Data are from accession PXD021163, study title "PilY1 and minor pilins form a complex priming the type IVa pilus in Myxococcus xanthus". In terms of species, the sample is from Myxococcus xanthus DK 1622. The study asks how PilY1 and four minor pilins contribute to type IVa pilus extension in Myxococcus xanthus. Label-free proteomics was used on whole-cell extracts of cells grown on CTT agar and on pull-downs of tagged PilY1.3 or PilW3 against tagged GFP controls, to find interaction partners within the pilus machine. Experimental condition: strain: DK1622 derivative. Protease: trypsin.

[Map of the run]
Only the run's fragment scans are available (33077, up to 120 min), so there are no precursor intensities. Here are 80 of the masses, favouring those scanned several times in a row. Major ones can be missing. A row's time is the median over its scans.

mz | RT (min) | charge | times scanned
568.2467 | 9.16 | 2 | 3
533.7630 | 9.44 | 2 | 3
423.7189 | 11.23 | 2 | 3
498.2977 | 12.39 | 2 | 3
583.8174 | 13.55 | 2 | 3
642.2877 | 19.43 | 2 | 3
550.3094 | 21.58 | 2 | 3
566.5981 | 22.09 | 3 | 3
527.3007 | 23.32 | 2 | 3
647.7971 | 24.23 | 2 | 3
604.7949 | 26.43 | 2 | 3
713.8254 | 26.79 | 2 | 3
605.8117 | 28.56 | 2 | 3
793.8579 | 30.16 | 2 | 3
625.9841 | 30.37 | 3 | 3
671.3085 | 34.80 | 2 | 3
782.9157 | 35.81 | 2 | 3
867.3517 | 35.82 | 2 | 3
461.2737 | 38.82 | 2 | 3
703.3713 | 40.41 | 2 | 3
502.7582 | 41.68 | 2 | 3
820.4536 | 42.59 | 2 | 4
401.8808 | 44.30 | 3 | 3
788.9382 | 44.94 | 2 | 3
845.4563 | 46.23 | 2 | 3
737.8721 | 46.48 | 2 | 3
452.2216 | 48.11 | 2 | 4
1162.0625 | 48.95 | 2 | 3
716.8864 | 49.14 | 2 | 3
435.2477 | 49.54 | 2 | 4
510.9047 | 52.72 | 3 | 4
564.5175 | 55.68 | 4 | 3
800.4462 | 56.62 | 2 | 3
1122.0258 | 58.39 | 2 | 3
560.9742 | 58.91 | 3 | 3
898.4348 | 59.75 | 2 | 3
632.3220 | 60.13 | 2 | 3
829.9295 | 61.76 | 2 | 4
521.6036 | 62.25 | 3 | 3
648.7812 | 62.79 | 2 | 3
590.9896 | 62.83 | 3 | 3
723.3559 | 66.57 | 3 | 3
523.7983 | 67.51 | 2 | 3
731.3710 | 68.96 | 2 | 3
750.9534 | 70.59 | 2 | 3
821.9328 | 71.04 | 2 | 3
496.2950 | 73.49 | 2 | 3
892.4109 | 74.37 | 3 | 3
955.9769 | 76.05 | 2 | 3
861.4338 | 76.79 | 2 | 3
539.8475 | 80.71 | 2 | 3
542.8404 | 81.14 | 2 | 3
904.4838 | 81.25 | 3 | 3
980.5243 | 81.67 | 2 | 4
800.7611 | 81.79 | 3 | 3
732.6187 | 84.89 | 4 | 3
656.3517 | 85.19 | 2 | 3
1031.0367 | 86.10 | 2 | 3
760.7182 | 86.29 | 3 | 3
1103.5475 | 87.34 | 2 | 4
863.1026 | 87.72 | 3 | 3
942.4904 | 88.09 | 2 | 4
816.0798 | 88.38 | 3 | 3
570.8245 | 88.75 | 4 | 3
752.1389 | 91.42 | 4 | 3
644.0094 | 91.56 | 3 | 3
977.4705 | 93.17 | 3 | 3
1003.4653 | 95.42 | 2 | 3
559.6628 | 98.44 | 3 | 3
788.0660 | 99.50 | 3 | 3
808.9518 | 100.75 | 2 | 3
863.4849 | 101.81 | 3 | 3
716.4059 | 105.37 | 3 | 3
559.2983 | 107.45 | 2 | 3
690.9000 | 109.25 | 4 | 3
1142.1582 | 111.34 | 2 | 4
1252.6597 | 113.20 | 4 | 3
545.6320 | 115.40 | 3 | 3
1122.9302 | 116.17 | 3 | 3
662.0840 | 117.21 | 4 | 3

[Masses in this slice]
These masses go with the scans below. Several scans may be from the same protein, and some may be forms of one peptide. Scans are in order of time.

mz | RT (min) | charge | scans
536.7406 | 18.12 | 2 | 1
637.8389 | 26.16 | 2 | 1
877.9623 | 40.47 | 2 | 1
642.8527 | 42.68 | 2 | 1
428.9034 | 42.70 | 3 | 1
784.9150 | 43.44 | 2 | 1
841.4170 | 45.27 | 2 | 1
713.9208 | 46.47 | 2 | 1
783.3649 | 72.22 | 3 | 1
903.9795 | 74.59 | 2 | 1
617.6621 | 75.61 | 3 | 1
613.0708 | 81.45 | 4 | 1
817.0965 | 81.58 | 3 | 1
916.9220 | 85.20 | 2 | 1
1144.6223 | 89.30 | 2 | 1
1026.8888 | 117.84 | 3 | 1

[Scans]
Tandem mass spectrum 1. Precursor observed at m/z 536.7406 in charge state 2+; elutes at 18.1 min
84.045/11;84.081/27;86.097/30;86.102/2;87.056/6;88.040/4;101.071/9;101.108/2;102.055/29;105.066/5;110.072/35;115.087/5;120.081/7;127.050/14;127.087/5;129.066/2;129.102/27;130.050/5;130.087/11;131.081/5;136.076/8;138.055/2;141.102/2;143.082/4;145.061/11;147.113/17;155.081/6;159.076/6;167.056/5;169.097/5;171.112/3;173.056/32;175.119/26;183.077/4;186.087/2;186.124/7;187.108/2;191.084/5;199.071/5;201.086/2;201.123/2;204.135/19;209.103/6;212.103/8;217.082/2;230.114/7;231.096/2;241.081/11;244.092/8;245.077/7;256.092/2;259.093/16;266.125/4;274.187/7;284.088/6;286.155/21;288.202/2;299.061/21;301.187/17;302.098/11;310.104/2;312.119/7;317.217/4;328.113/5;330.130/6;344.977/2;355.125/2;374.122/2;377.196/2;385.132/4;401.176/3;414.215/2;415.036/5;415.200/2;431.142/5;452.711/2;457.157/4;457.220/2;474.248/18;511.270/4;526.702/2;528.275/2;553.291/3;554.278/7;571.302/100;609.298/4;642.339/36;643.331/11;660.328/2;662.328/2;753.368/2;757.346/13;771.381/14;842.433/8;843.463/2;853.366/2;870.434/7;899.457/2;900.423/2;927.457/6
Fragment assignments:
y_1 +R	175.119
y_3 +AM	377.196
y_4 +P	474.248
y_5 +P	571.302
y_5++	286.155
y_6 +A	642.339
y_7 +E	771.381
y_8 +E	900.423
b_2 +GD	173.056
b_3 +E	302.098
b_4 +E	431.142
y_4-NH3	457.220
y_5-NH3	554.278
y_7-H2O	753.368
b_3-H2O	284.088
a_2	145.061
int(EEA-H2O)	312.119
int(EEA)	330.130
int(DEE)	374.122
imm E-H2O	84.045
imm D	88.040
imm E	102.055
Peptide: GDEEAPPAMR
Est. probability: 99%
Also possible: n/a
From: RibD domain protein (MXAN_1766, Q1DBF7)

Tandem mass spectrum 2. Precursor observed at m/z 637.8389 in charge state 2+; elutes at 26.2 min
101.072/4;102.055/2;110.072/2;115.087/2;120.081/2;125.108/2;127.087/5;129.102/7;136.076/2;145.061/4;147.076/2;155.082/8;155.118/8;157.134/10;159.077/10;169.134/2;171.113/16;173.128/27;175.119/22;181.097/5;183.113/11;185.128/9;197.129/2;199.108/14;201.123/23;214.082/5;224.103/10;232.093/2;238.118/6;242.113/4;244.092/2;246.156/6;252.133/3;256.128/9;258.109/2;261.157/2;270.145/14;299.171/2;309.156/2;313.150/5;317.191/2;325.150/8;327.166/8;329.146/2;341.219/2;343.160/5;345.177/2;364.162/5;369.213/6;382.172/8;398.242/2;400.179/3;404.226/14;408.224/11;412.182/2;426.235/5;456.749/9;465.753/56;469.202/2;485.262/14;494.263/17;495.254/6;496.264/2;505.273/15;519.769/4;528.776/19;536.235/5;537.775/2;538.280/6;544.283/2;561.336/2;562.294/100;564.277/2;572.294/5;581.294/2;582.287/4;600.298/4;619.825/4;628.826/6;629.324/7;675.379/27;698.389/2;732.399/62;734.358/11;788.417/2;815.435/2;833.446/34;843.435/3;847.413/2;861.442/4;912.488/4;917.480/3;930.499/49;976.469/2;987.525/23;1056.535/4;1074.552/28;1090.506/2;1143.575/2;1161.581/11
Fragment assignments:
y_1 +R	175.119
y_2 +A	246.156
y_3 +A	317.191
y_4 +S	404.226
y_5 +T	505.273
y_6 +G	562.294
y_7 +L	675.379
y_8 +G	732.399
y_9 +T	833.446
y_10 +P	930.499
y_10++	465.753
y_11 +G	987.525
y_11++	494.263
y_12 +S	1074.552
y_12++	537.775
y_13 +S	1161.581
y_13++	581.294
b_2 +LS	201.123
b_4 +SG	345.177
b_7 +PTG	600.298
y_6-H2O	544.283
y_9-H2O	815.435
y_9-H2O++	408.224
y_10-H2O	912.488
y_10-H2O++	456.749
y_11-H2O++	485.262
y_12-H2O	1056.535
y_12-H2O++	528.776
y_13-H2O	1143.575
y_13-H2O++	572.294
b_2-H2O	183.113
b_3-H2O	270.145
b_4-H2O	327.166
b_7-H2O	582.287
a_2	173.128
precursor-H2O++	628.826
precursor-NH3++	629.324
int(GP-CO)	127.087
int(SG)	145.061
int(GP)	155.082
int(TG)	159.077
int(GL)	171.113
int(PT-H2O)	181.097
int(PT)	199.108
int(SSG-H2O)	214.082
int(SGP-H2O)	224.103
int(SSG)	232.093
int(GPT-H2O)	238.118
int(SGP)	242.113
int(GPT)	256.128
int(GPTG)	313.150
int(SSGP)	329.146
int(SGPT)	343.160
int(PTGL)	369.213
int(PTGLG)	426.235
Peptide: LSSGPTGLGTSAAR
Est. probability: 99%
Also possible: n/a
From: Terpene synthase (MXAN_6247, Q1CYZ7)

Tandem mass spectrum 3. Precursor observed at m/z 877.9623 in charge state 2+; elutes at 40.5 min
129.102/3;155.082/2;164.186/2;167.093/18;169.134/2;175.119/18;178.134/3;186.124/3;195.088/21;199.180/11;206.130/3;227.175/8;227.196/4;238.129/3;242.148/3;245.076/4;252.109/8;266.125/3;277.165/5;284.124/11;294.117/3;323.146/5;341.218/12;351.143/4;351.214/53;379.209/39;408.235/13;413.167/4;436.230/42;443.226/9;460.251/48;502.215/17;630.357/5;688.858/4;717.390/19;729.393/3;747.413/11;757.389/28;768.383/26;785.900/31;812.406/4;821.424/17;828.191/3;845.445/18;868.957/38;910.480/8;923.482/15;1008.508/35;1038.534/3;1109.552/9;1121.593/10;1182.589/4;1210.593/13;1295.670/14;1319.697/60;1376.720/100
Fragment assignments:
y_1 +R	175.119
y_4 +PST	460.251
y_6 +GL	630.357
y_7 +S	717.390
y_8 +Q	845.445
y_9 +Y	1008.508
y_10 +L	1121.593
y_12 +PT	1319.697
y_13 +G	1376.720
y_13++	688.858
y_14++ +H	757.389
y_15++ +G	785.900
y_16++ +A	821.424
b_3 +IAG	242.148
b_4 +H	379.209
b_5 +G	436.230
b_8 +PTL	747.413
b_9 +Y	910.480
b_10 +Q	1038.534
b_12 +SG	1182.589
b_13 +L	1295.670
y_4-NH3	443.226
y_16-H2O++	812.406
a_4	351.214
a_5	408.235
precursor-H2O++	868.957
int(GP)	155.082
int(GH-CO)	167.093
int(GH)	195.088
int(GHG)	252.109
int(AGH)	266.125
int(AGHG)	323.146
Peptide: IAGHGPTLYQSGLPSTR
Est. probability: 99%
Also possible: n/a
From: RibD domain protein (MXAN_1766, Q1DBF7)

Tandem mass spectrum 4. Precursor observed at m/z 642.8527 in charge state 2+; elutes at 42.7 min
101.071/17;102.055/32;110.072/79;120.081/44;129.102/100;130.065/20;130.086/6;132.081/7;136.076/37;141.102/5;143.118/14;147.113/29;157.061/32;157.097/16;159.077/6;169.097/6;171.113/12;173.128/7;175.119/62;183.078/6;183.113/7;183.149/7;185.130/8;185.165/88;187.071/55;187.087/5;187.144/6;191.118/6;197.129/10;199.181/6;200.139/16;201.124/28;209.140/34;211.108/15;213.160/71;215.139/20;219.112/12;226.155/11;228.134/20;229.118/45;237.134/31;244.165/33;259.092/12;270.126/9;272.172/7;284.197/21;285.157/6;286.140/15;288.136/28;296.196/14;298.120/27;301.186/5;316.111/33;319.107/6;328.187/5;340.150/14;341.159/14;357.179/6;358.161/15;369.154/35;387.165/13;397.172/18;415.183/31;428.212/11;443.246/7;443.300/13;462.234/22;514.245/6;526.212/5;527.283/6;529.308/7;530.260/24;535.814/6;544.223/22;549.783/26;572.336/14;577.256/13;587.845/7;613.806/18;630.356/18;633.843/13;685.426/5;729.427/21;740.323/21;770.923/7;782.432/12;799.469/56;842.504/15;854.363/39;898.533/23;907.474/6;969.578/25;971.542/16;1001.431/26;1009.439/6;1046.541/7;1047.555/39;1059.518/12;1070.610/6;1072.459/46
Fragment assignments:
y_1 +K	147.113
y_2 +P	244.165
y_4 +AK	443.300
y_5 +E	572.336
y_6 +L	685.426
y_7 +N	799.469
y_8 +V	898.533
y_9 +A	969.578
b_3 +EWA	387.165
y_1-H2O	129.102
y_1-NH3	130.086
y_2-H2O	226.155
y_7-NH3	782.432
b_2-H2O	298.120
b_3-H2O	369.154
a_1	102.055
a_2	288.136
precursor-H2O++	633.843
Peptide: EWAVNLEAKPK
Est. probability: 99%
Also possible: n/a
From: RibD domain protein (MXAN_1766, Q1DBF7)
Likely interfering peptide: VLAFNYDTGER (2+, m/z 642.81): y_1 175.119, b_2 213.160, b_3 284.197, y_5 577.256, y_6 740.323, y_7 854.363, y_8 1001.431

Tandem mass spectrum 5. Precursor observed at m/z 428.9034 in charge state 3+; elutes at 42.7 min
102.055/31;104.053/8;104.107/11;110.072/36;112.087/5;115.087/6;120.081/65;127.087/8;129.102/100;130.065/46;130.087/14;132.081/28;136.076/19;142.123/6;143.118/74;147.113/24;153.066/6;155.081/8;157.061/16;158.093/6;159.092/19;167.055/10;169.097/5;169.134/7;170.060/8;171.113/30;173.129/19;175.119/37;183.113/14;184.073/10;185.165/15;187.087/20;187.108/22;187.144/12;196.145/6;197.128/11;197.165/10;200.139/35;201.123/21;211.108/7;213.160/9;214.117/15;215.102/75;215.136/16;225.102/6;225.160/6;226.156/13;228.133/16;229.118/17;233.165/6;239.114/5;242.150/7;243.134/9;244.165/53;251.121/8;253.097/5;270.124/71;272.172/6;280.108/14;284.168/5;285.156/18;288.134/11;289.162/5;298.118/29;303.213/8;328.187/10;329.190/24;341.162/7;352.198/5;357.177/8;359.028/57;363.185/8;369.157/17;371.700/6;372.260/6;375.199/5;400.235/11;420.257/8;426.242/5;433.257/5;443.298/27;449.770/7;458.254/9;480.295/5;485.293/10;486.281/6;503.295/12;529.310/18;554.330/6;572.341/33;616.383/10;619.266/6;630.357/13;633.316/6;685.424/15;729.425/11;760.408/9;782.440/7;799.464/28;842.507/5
Same neutral mass as scan 4, in a different charge state and at about the same time. Shared peaks include that scan's y_1, y_2, y_4, y_5, y_6 and y_7.
Fragment assignments:
y_1 +K	147.113
y_2 +P	244.165
y_3 +K	372.260
y_4 +A	443.298
y_5 +E	572.341
y_6 +L	685.424
y_7 +N	799.464
y_7++	400.235
y_8++ +V	449.770
y_9++ +A	485.293
y_1-H2O	129.102
y_1-NH3	130.087
y_2-H2O	226.156
y_5-H2O	554.330
y_7-NH3	782.440
b_2-H2O	298.118
b_3-H2O	369.157
a_1	102.055
a_2	288.134
int(AVN)	285.156
int(NLE)	357.177
imm W	159.092
Peptide: EWAVNLEAKPK
Est. probability: 99%
Also possible: n/a
From: RibD domain protein (MXAN_1766, Q1DBF7)
Likely interfering peptide: LTVEIVTPEKR (3+, m/z 428.92): y_1 175.119, y_2 303.213, y_4 529.310, y_5 630.357, y_6 729.425, y_7 842.507

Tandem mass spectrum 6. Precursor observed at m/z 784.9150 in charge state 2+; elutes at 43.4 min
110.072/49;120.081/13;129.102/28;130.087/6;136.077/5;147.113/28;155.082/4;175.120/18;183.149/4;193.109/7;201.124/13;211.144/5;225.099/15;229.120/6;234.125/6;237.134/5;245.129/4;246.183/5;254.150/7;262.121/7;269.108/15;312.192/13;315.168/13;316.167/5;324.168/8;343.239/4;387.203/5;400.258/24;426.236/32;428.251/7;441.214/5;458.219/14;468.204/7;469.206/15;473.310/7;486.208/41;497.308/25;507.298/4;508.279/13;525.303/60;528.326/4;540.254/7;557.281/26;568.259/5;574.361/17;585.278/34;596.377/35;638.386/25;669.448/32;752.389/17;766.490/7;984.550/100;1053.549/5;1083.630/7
Fragment assignments:
y_1 +K	147.113
y_2 +V	246.183
y_3 +P	343.239
y_4 +G	400.258
y_6 +PV	596.377
y_9 +PYQ	984.550
y_10 +V	1083.630
b_2 +NF	262.121
b_4 +SH	486.208
b_5 +V	585.278
y_1-H2O	129.102
y_1-NH3	130.087
b_4-H2O	468.204
b_5-NH3	568.259
a_2	234.125
a_4	458.219
a_5	557.281
int(GP)	155.082
int(SH)	225.099
int(HV)	237.134
int(PVG)	254.150
int(SHV)	324.168
imm H	110.072
imm F	120.081
imm Y	136.077
Peptide: NFSHVPYQPVGPVK
Est. probability: 99%
Also possible: n/a
From: Terpene synthase (MXAN_6247, Q1CYZ7)

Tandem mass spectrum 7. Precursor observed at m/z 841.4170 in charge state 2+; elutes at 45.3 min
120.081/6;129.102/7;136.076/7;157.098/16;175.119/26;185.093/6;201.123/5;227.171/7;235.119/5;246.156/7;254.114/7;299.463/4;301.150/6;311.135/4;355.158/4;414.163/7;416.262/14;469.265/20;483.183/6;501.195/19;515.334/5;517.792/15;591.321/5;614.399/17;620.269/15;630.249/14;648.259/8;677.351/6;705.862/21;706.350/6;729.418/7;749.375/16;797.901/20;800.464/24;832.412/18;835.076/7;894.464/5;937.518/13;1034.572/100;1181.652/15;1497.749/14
Fragment assignments:
y_1 +R	175.119
y_2 +A	246.156
y_4 +AV	416.262
y_5 +V	515.334
y_6 +V	614.399
y_7 +D	729.418
y_8 +A	800.464
y_9 +H	937.518
y_9++	469.265
y_10 +P	1034.572
y_10++	517.792
y_11 +F	1181.652
y_11++	591.321
y_13++ +GD	677.351
y_14++ +G	705.862
y_15 +S	1497.749
y_15++	749.375
y_16++ +P	797.901
b_2 +SP	185.093
b_6	501.195
b_7 +F	648.259
b_3-H2O	254.114
b_4-H2O	311.135
b_6-H2O	483.183
b_7-H2O	630.249
a_2	157.098
a_7	620.269
precursor-H2O++	832.412
int(PH)	235.119
int(PSGGD)	414.163
imm F	120.081
Peptide: SPSGGDFPHADVVAVAR
Est. probability: 99%
Also possible: n/a
From: Indole-3-glycerol phosphate synthase (trpC, Q1CZH5)

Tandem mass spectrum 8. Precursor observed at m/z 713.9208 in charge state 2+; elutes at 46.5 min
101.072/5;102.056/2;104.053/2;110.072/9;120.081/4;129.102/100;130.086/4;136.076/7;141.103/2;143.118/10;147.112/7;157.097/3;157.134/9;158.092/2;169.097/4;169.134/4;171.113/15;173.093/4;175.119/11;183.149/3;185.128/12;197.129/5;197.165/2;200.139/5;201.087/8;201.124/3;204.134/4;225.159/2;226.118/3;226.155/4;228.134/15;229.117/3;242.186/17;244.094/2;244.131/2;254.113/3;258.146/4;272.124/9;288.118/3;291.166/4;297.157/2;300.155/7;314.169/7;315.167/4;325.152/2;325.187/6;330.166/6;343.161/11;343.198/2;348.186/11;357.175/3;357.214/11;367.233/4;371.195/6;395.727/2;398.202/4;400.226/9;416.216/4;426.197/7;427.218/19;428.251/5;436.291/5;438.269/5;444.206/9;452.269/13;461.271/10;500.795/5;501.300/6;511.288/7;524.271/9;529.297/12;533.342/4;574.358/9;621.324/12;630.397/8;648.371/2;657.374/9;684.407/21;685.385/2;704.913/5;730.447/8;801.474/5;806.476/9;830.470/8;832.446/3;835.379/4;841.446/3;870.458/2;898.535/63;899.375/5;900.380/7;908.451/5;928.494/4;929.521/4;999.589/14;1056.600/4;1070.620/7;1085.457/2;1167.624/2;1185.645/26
Fragment assignments:
y_1 +K	147.112
y_2 +G	204.134
y_3 +S	291.166
y_4 +G	348.186
y_5 +L	461.271
y_6 +L	574.358
y_8 +GV	730.447
y_9 +A	801.474
y_10 +P	898.535
y_11 +T	999.589
y_12 +A	1070.620
y_13 +D	1185.645
y_14++ +K	657.374
b_2 +LK	242.186
b_3 +D	357.214
b_4 +A	428.251
b_5 +T	529.297
y_1-H2O	129.102
y_1-NH3	130.086
y_13-H2O	1167.624
y_14-H2O++	648.371
b_2-NH3	225.159
b_5-H2O	511.288
a_5	501.300
precursor-H2O++	704.913
int(PAG)	226.118
int(AGV)	228.134
int(LGS)	258.146
int(DAT)	288.118
int(KDA)	315.167
int(PAGV)	325.187
int(KDAT)	416.216
int(PAGVL)	438.269
Peptide: LKDATPAGVLLGSGK
Est. probability: 90%
Also possible: n/a
From: RibD domain protein (MXAN_1766, Q1DBF7)

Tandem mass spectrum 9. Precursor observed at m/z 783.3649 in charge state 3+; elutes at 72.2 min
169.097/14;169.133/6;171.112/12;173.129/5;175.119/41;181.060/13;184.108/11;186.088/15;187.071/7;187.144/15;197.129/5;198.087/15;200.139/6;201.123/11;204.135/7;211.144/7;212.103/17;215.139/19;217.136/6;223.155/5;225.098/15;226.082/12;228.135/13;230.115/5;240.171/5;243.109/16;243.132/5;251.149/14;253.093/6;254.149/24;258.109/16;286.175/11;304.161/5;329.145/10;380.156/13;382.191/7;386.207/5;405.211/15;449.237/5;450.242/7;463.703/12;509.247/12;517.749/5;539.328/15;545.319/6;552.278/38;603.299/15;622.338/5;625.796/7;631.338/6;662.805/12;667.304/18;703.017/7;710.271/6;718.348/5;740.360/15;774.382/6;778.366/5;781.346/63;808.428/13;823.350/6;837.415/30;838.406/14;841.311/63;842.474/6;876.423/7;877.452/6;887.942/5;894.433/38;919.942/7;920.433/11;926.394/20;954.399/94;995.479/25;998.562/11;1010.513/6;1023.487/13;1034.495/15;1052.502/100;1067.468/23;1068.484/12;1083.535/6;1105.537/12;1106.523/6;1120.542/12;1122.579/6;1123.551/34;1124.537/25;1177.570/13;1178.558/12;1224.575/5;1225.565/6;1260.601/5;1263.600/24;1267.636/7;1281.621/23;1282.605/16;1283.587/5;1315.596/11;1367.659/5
Fragment assignments:
y_1 +R	175.119
y_2 +E	304.161
y_3 +T	405.211
y_4 +F	552.278
y_5 +D	667.304
y_6 +N	781.346
y_7 +L	894.433
y_8 +T	995.479
y_9 +G	1052.502
y_11 +TA	1224.575
y_12 +G	1281.621
b_3 +LMH	382.191
b_8	841.311
b_9 +I	954.399
b_12 +LGT	1225.565
y_7-H2O	876.423
y_9-H2O	1034.495
y_9-H2O++	517.749
y_10-H2O	1105.537
y_10-NH3	1106.523
y_12-H2O	1263.600
y_15-NH3++	774.382
a_2	217.136
int(GI)	171.112
int(TL-CO)	187.144
int(TL-H2O)	197.129
int(LN-CO)	200.139
int(GTA-H2O)	212.103
int(TL)	215.139
int(HD-CO)	225.098
int(LN)	228.135
int(GTA)	230.115
int(HD)	253.093
int(GTLN)	386.207
Peptide: LMHDDDGGILGTAGTLNDFTER
Est. probability: 99%
Also possible: n/a
From: histidine kinase (MXAN_0195, Q1DFU6)

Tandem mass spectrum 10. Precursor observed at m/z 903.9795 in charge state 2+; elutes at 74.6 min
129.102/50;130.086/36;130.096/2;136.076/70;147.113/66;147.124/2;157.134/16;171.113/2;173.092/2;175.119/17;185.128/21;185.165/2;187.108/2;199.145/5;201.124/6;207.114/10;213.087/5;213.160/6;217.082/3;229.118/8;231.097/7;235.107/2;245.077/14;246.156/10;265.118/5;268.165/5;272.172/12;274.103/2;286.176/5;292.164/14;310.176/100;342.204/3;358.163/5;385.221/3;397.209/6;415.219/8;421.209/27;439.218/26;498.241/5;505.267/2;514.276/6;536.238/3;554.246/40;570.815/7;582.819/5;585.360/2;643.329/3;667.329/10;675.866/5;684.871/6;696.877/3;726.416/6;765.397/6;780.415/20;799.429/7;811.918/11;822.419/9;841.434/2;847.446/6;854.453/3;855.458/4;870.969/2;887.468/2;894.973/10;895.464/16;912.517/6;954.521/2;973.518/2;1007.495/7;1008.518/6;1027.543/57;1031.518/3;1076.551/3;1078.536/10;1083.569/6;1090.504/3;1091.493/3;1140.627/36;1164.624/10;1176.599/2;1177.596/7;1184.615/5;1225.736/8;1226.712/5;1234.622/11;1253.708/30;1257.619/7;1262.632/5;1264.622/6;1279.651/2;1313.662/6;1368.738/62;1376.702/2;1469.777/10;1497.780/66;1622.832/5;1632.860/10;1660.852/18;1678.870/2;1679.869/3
Fragment assignments:
y_1 +K	147.113
y_2 +Y	310.176
y_3 +E	439.218
y_4 +D	554.246
y_5 +I	667.329
y_6 +L	780.415
y_8 +LD	1008.518
y_9 +R	1164.624
y_9++	582.819
y_10 +D	1279.651
y_11++ +L	696.877
y_13 +TE	1622.832
y_13++	811.918
b_2 +LA	185.128
b_3 +T	286.176
b_4 +E	415.219
b_6 +LD	643.329
b_7 +R	799.429
b_8 +L	912.517
b_9 +D	1027.543
b_9++	514.276
b_10 +L	1140.627
b_10++	570.815
b_11 +I	1253.708
b_12 +D	1368.738
b_12++	684.871
b_13 +E	1497.780
b_14 +Y	1660.852
y_1-H2O	129.102
y_1-NH3	130.086
y_2-H2O	292.164
y_3-H2O	421.209
y_4-H2O	536.238
y_10-NH3	1262.632
b_3-H2O	268.165
b_4-H2O	397.209
b_9-H2O++	505.267
b_12-H2O++	675.866
b_14-NH3++	822.419
a_2	157.134
a_13	1469.777
precursor-H2O++	894.973
precursor-NH3++	895.464
int(AT)	173.092
int(LD-CO)	201.124
int(TE-H2O)	213.087
int(DE-CO)	217.082
int(LD)	229.118
int(TE)	231.097
int(DE)	245.077
int(LDL)	342.204
int(ELD)	358.163
int(LDR)	385.221
imm Y	136.076
Peptide: LATELDRLDLIDEYK
Est. probability: 99%
Also possible: n/a
From: RibD domain protein (MXAN_1766, Q1DBF7)
Likely interfering peptide: DGTVSLGTWAVSWDGKK (2+, m/z 903.96): b_3 274.103, y_9 1076.551, y_10 1177.596, y_11 1234.622

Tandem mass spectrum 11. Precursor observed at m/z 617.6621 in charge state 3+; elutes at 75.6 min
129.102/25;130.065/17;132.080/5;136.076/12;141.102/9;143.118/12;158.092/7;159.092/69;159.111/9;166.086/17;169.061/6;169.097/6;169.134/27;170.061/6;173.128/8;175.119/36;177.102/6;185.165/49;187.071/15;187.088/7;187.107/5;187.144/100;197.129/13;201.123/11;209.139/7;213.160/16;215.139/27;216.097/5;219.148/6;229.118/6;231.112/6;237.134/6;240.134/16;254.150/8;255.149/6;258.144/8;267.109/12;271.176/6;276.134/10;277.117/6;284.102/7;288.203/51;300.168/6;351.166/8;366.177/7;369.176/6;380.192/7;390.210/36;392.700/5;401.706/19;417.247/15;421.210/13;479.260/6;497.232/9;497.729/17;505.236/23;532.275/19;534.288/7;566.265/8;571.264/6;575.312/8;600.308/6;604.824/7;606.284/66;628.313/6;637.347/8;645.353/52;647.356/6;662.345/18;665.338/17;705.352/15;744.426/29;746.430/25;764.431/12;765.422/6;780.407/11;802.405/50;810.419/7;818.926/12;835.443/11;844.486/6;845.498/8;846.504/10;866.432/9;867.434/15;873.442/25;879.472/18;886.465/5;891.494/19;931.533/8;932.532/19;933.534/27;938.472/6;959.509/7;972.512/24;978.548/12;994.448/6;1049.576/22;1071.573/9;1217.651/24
Fragment assignments:
y_1 +R	175.119
y_4 +ASG	390.210
y_5 +D	505.236
y_6 +T	606.284
y_7 +V	705.352
y_8 +P	802.405
y_8++	401.706
y_9 +A	873.442
y_10 +V	972.512
y_11 +V	1071.573
y_12++ +H	604.824
y_15++ +WLE	818.926
b_2 +TL	215.139
b_6	780.407
b_7 +V	879.472
b_8 +V	978.548
b_9 +A	1049.576
b_15++	810.419
y_1-NH3	158.092
y_8-H2O++	392.700
b_2-H2O	197.129
a_2	187.144
int(ASG)	216.097
int(EHV)	366.177
int(LEH)	380.192
int(LEHV)	479.260
imm W	159.092
Peptide: TLWLEHVVAPVTDASGR
Est. probability: 99%
Also possible: n/a
From: histidine kinase (MXAN_0195, Q1DFU6)

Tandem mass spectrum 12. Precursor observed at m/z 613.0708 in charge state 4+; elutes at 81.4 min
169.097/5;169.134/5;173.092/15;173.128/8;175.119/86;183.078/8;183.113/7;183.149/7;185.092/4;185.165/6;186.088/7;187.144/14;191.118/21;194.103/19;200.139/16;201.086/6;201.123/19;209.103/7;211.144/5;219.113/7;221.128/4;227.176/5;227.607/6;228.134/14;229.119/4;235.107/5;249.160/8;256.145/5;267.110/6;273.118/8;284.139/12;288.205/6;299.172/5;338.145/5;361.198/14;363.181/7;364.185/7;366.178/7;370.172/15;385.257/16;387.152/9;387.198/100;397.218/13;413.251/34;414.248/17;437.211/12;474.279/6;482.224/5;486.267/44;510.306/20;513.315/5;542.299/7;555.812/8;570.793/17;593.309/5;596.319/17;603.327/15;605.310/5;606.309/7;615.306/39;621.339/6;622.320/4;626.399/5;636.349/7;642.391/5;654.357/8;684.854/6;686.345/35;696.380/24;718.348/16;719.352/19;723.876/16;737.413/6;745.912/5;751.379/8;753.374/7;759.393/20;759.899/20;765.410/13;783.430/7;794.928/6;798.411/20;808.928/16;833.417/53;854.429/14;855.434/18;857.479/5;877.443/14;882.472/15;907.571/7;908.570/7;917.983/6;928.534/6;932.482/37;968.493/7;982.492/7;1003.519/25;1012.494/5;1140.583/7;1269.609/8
Fragment assignments:
y_1 +R	175.119
y_3 +PD	387.198
y_3++	194.103
y_4 +V	486.267
y_5 +E	615.306
y_6 +A	686.345
y_7 +F	833.417
y_8 +V	932.482
y_9 +A	1003.519
y_10 +H	1140.583
y_10++	570.793
y_11 +E	1269.609
y_12++ +V	684.854
y_14++ +NL	798.411
y_16++ +SA	877.443
b_5	413.251
b_6 +P	510.306
b_7 +W	696.380
b_10 +SAN	968.493
b_14++	723.876
b_15++ +A	759.393
b_16++ +V	808.928
b_17++ +F	882.472
b_18++ +A	917.983
b_19++ +E	982.492
y_2-NH3	273.118
y_3-NH3	370.172
b_2-NH3	211.144
b_8-H2O	765.410
int(AP)	169.097
int(AE-CO)	173.092
int(AE-H2O)	183.078
int(AN)	186.088
int(FA-CO)	191.118
int(NL-CO)	200.139
int(AE)	201.086
int(VE-CO)	201.123
int(HA)	209.103
int(FA)	219.113
int(NL)	228.134
int(VE)	229.119
int(PW-CO)	256.145
int(EH)	267.110
int(PW)	284.139
int(ANL)	299.172
int(EHA)	338.145
int(VEH)	366.178
int(VEHA)	437.211
b_15++ isotope	759.899
Peptide: KVGGAPWSANLVEHAVFAEVPDR
Est. probability: 99%
Also possible: n/a
From: Terpene synthase (MXAN_6247, Q1CYZ7)
Likely interfering peptide: RLVVSSVDAPALLQLPR (3+, m/z 612.03): y_3 385.257, y_4 513.315, y_5 626.399, b_6 642.391, y_8 907.571

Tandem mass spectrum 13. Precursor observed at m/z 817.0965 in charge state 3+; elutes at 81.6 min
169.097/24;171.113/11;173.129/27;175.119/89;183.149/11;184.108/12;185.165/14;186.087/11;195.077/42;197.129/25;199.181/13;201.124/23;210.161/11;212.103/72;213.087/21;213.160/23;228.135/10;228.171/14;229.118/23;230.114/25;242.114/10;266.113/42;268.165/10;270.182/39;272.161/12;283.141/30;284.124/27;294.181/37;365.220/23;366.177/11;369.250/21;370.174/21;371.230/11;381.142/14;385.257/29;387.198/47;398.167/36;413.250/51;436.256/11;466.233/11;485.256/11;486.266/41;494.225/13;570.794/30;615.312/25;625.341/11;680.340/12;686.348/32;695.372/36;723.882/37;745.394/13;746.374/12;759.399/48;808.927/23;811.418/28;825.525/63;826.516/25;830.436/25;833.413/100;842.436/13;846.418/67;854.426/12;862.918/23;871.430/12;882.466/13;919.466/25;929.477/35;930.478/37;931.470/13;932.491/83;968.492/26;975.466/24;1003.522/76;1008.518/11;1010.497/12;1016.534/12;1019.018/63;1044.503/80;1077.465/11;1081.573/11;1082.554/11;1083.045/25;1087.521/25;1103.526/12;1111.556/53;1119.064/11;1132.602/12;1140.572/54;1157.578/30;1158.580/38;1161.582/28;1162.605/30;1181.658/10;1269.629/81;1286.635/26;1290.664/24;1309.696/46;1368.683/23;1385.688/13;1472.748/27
The same neutral mass as scan 12, in a different charge state and at about the same time. The peaks in common include scan 12's y_5, y_6, y_7, y_8, y_9, y_10, y_10++ and y_11.
Fragment assignments:
y_1 +R	175.119
y_3 +PD	387.198
y_4 +V	486.266
y_5 +E	615.312
y_6 +A	686.348
y_7 +F	833.413
y_8 +V	932.491
y_9 +A	1003.522
y_10 +H	1140.572
y_10++	570.794
y_11 +E	1269.629
y_12 +V	1368.683
y_18++	1019.018
y_20++ +GA	1083.045
y_21++ +G	1111.556
b_2 +KV	228.171
b_5 +GGA	413.250
b_10	968.492
b_11 +L	1081.573
b_13 +VE	1309.696
b_14++ +H	723.882
b_15++ +A	759.399
b_16++ +V	808.927
b_17++ +F	882.466
y_3-NH3	370.174
y_18-NH3++	1010.497
b_2-H2O	210.161
b_3-NH3	268.165
a_5	385.257
precursor-NH3+++	811.418
int(AP)	169.097
int(AV)	171.113
int(LV-CO)	185.165
int(AN)	186.087
int(VP)	197.129
int(VE-CO)	201.124
int(PD)	213.087
int(LV)	213.160
int(NL)	228.135
int(VE)	229.118
int(VEH)	366.177
Peptide: KVGGAPWSANLVEHAVFAEVPDR
Est. probability: 99%
Also possible: n/a
From: Terpene synthase (MXAN_6247, Q1CYZ7)
Likely interfering peptide: NPADLVIDHSVQIDSFATSAAFK (3+, m/z 816.08): b_2 212.103, b_3 283.141, y_2 294.181, y_3 365.220, b_4 398.167, y_4 436.256, y_7 695.372, y_9 929.477, y_10 1044.503, y_11 1157.578

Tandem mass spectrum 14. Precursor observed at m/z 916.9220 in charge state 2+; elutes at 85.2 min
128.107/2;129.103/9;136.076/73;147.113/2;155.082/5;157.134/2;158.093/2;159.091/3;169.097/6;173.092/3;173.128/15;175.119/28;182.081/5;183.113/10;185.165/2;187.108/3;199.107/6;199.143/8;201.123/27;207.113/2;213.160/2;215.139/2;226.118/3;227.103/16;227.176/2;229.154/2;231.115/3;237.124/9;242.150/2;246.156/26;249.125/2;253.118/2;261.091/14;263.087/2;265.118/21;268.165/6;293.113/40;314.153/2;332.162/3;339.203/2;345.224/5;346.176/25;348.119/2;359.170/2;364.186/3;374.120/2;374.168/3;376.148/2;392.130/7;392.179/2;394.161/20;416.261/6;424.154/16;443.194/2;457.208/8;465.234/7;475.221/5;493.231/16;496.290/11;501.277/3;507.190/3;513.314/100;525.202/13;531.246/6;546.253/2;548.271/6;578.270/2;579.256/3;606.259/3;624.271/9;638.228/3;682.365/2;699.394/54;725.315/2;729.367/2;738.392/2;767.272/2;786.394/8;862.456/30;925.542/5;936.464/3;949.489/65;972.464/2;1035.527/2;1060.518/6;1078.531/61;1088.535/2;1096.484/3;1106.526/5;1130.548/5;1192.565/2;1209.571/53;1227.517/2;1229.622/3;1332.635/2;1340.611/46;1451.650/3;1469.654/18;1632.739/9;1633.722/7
Fragment assignments:
y_1 +R	175.119
y_2 +A	246.156
y_3 +V	345.224
y_4 +A	416.261
y_5 +P	513.314
y_6 +W	699.394
y_7 +Y	862.456
y_8 +S	949.489
y_9 +E	1078.531
y_10 +M	1209.571
y_11 +M	1340.611
y_12 +E	1469.654
b_2 +VT	201.123
b_3 +Y	364.186
b_4 +E	493.231
b_5 +M	624.271
y_1-NH3	158.093
y_5-NH3	496.290
y_6-NH3	682.365
y_9-H2O	1060.518
y_12-H2O	1451.650
b_2-H2O	183.113
b_3-H2O	346.176
b_4-H2O	475.221
b_5-H2O	606.259
a_2	173.128
a_4	465.234
int(PA)	169.097
int(TY-CO)	237.124
int(AVA)	242.150
int(EM)	261.091
int(MM)	263.087
int(TY)	265.118
int(PAV)	268.165
int(YE)	293.113
int(PAVA)	339.203
int(EMM-H2O)	374.120
int(TYE-H2O)	376.148
int(EMM)	392.130
int(TYE)	394.161
int(YEM)	424.154
int(TYEM)	525.202
imm Y	136.076
imm W	159.091
Peptide: VTYEMMESYWPAVAR
Est. probability: 99%
Also possible: n/a
From: RibD domain protein (MXAN_1766, Q1DBF7)

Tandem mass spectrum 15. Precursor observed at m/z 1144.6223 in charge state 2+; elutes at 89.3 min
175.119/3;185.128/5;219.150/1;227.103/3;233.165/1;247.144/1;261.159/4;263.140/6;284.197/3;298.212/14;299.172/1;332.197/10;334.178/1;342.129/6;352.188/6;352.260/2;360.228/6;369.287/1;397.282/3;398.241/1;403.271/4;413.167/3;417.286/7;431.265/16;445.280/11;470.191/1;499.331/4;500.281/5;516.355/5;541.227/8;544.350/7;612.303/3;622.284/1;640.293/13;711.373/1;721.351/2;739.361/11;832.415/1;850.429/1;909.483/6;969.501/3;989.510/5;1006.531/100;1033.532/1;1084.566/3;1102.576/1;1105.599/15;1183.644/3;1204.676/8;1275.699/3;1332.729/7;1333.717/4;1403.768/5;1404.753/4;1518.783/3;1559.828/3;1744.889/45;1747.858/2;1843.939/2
Fragment assignments:
y_1 +R	175.119
y_4 +PVE	500.281
y_8	909.483
y_9 +P	1006.531
y_10 +V	1105.599
y_11 +V	1204.676
y_12 +A	1275.699
y_13 +G	1332.729
y_14 +A	1403.768
y_15 +D	1518.783
y_17 +PE	1744.889
y_18 +V	1843.939
b_2 +LA	185.128
b_3 +L	298.212
b_4 +F	445.280
b_5 +V	544.350
b_11	1084.566
b_12 +V	1183.644
y_9-NH3	989.510
a_4	417.286
a_5	516.355
int(FV-CO)	219.150
int(PE)	227.103
int(LF-CO)	233.165
int(FV)	247.144
int(LF)	261.159
int(AGAV)	299.172
int(ALF)	332.197
int(PED)	342.129
int(LFV)	360.228
int(PEDA)	413.167
int(ALFV)	431.265
int(PEDAG)	470.191
int(PEDAGA)	541.227
Peptide: LALFVPEDAGAVVPPPTNPVER
Est. probability: 99%
Also possible: n/a
From: Terpene synthase (MXAN_6247, Q1CYZ7)

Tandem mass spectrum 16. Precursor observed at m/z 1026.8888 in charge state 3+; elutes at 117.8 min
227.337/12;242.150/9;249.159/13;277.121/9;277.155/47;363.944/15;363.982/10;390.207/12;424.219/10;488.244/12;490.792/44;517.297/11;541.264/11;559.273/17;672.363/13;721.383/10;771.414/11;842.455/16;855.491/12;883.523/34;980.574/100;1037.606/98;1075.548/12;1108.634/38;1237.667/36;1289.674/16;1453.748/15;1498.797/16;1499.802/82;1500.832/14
Fragment assignments:
y_4	517.297
y_8	883.523
y_9 +P	980.574
y_9++	490.792
y_10 +G	1037.606
y_11 +A	1108.634
y_12 +E	1237.667
y_14 +SE	1453.748
b_6	559.273
b_7 +I	672.363
b_8 +V	771.414
b_9 +A	842.455
b_6-H2O	541.264
int(QL)	242.150
Peptide: ALSSEAIVALGTSQLLASEEAGPPGVLEQLK
Est. probability: 90%
Also possible: n/a
From: Hemin ABC transporter, periplasmic hemin-binding protein (MXAN_1319, Q1DCP7)

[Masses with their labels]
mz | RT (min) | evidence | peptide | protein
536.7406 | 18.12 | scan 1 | GDEEAPPAMR | RibD domain protein (Q1DBF7)
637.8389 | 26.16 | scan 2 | LSSGPTGLGTSAAR | Terpene synthase (Q1CYZ7)
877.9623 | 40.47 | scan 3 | IAGHGPTLYQSGLPSTR | RibD domain protein (Q1DBF7)
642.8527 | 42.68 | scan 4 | EWAVNLEAKPK | RibD domain protein (Q1DBF7)
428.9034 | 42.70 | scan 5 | EWAVNLEAKPK | RibD domain protein (Q1DBF7)
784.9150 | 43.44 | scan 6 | NFSHVPYQPVGPVK | Terpene synthase (Q1CYZ7)
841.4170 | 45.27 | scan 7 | SPSGGDFPHADVVAVAR | trpC
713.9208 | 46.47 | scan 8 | LKDATPAGVLLGSGK | RibD domain protein (Q1DBF7)
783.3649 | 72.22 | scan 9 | LMHDDDGGILGTAGTLNDFTER | histidine kinase (Q1DFU6)
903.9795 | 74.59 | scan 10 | LATELDRLDLIDEYK | RibD domain protein (Q1DBF7)
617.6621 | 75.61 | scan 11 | TLWLEHVVAPVTDASGR | histidine kinase (Q1DFU6)
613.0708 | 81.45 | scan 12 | KVGGAPWSANLVEHAVFAEVPDR | Terpene synthase (Q1CYZ7)
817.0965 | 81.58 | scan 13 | KVGGAPWSANLVEHAVFAEVPDR | Terpene synthase (Q1CYZ7)
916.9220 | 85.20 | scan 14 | VTYEMMESYWPAVAR | RibD domain protein (Q1DBF7)
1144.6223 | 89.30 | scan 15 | LALFVPEDAGAVVPPPTNPVER | Terpene synthase (Q1CYZ7)
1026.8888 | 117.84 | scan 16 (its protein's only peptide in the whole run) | ALSSEAIVALGTSQLLASEEAGPPGVLEQLK | Hemin ABC transporter, periplasmic hemin-binding protein (Q1DCP7) (rests on one peptide)

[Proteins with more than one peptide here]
- Scans 1, 3, 4, 5, 8, 10 and 14: 6 peptides of RibD domain protein (MXAN_1766, Q1DBF7). These scans cover residues 46-81, 110-139 and 146-162 of its 185 residues.
- Scans 2, 6, 12, 13 and 15: 4 peptides of Terpene synthase (MXAN_6247, Q1CYZ7). These scans cover residues 196-218, 376-389, 497-518 and 730-743 of its 755 residues.
- Scans 9 and 11: 2 peptides of histidine kinase (MXAN_0195, Q1DFU6). These scans cover residues 124-145 and 421-437 of its 967 residues.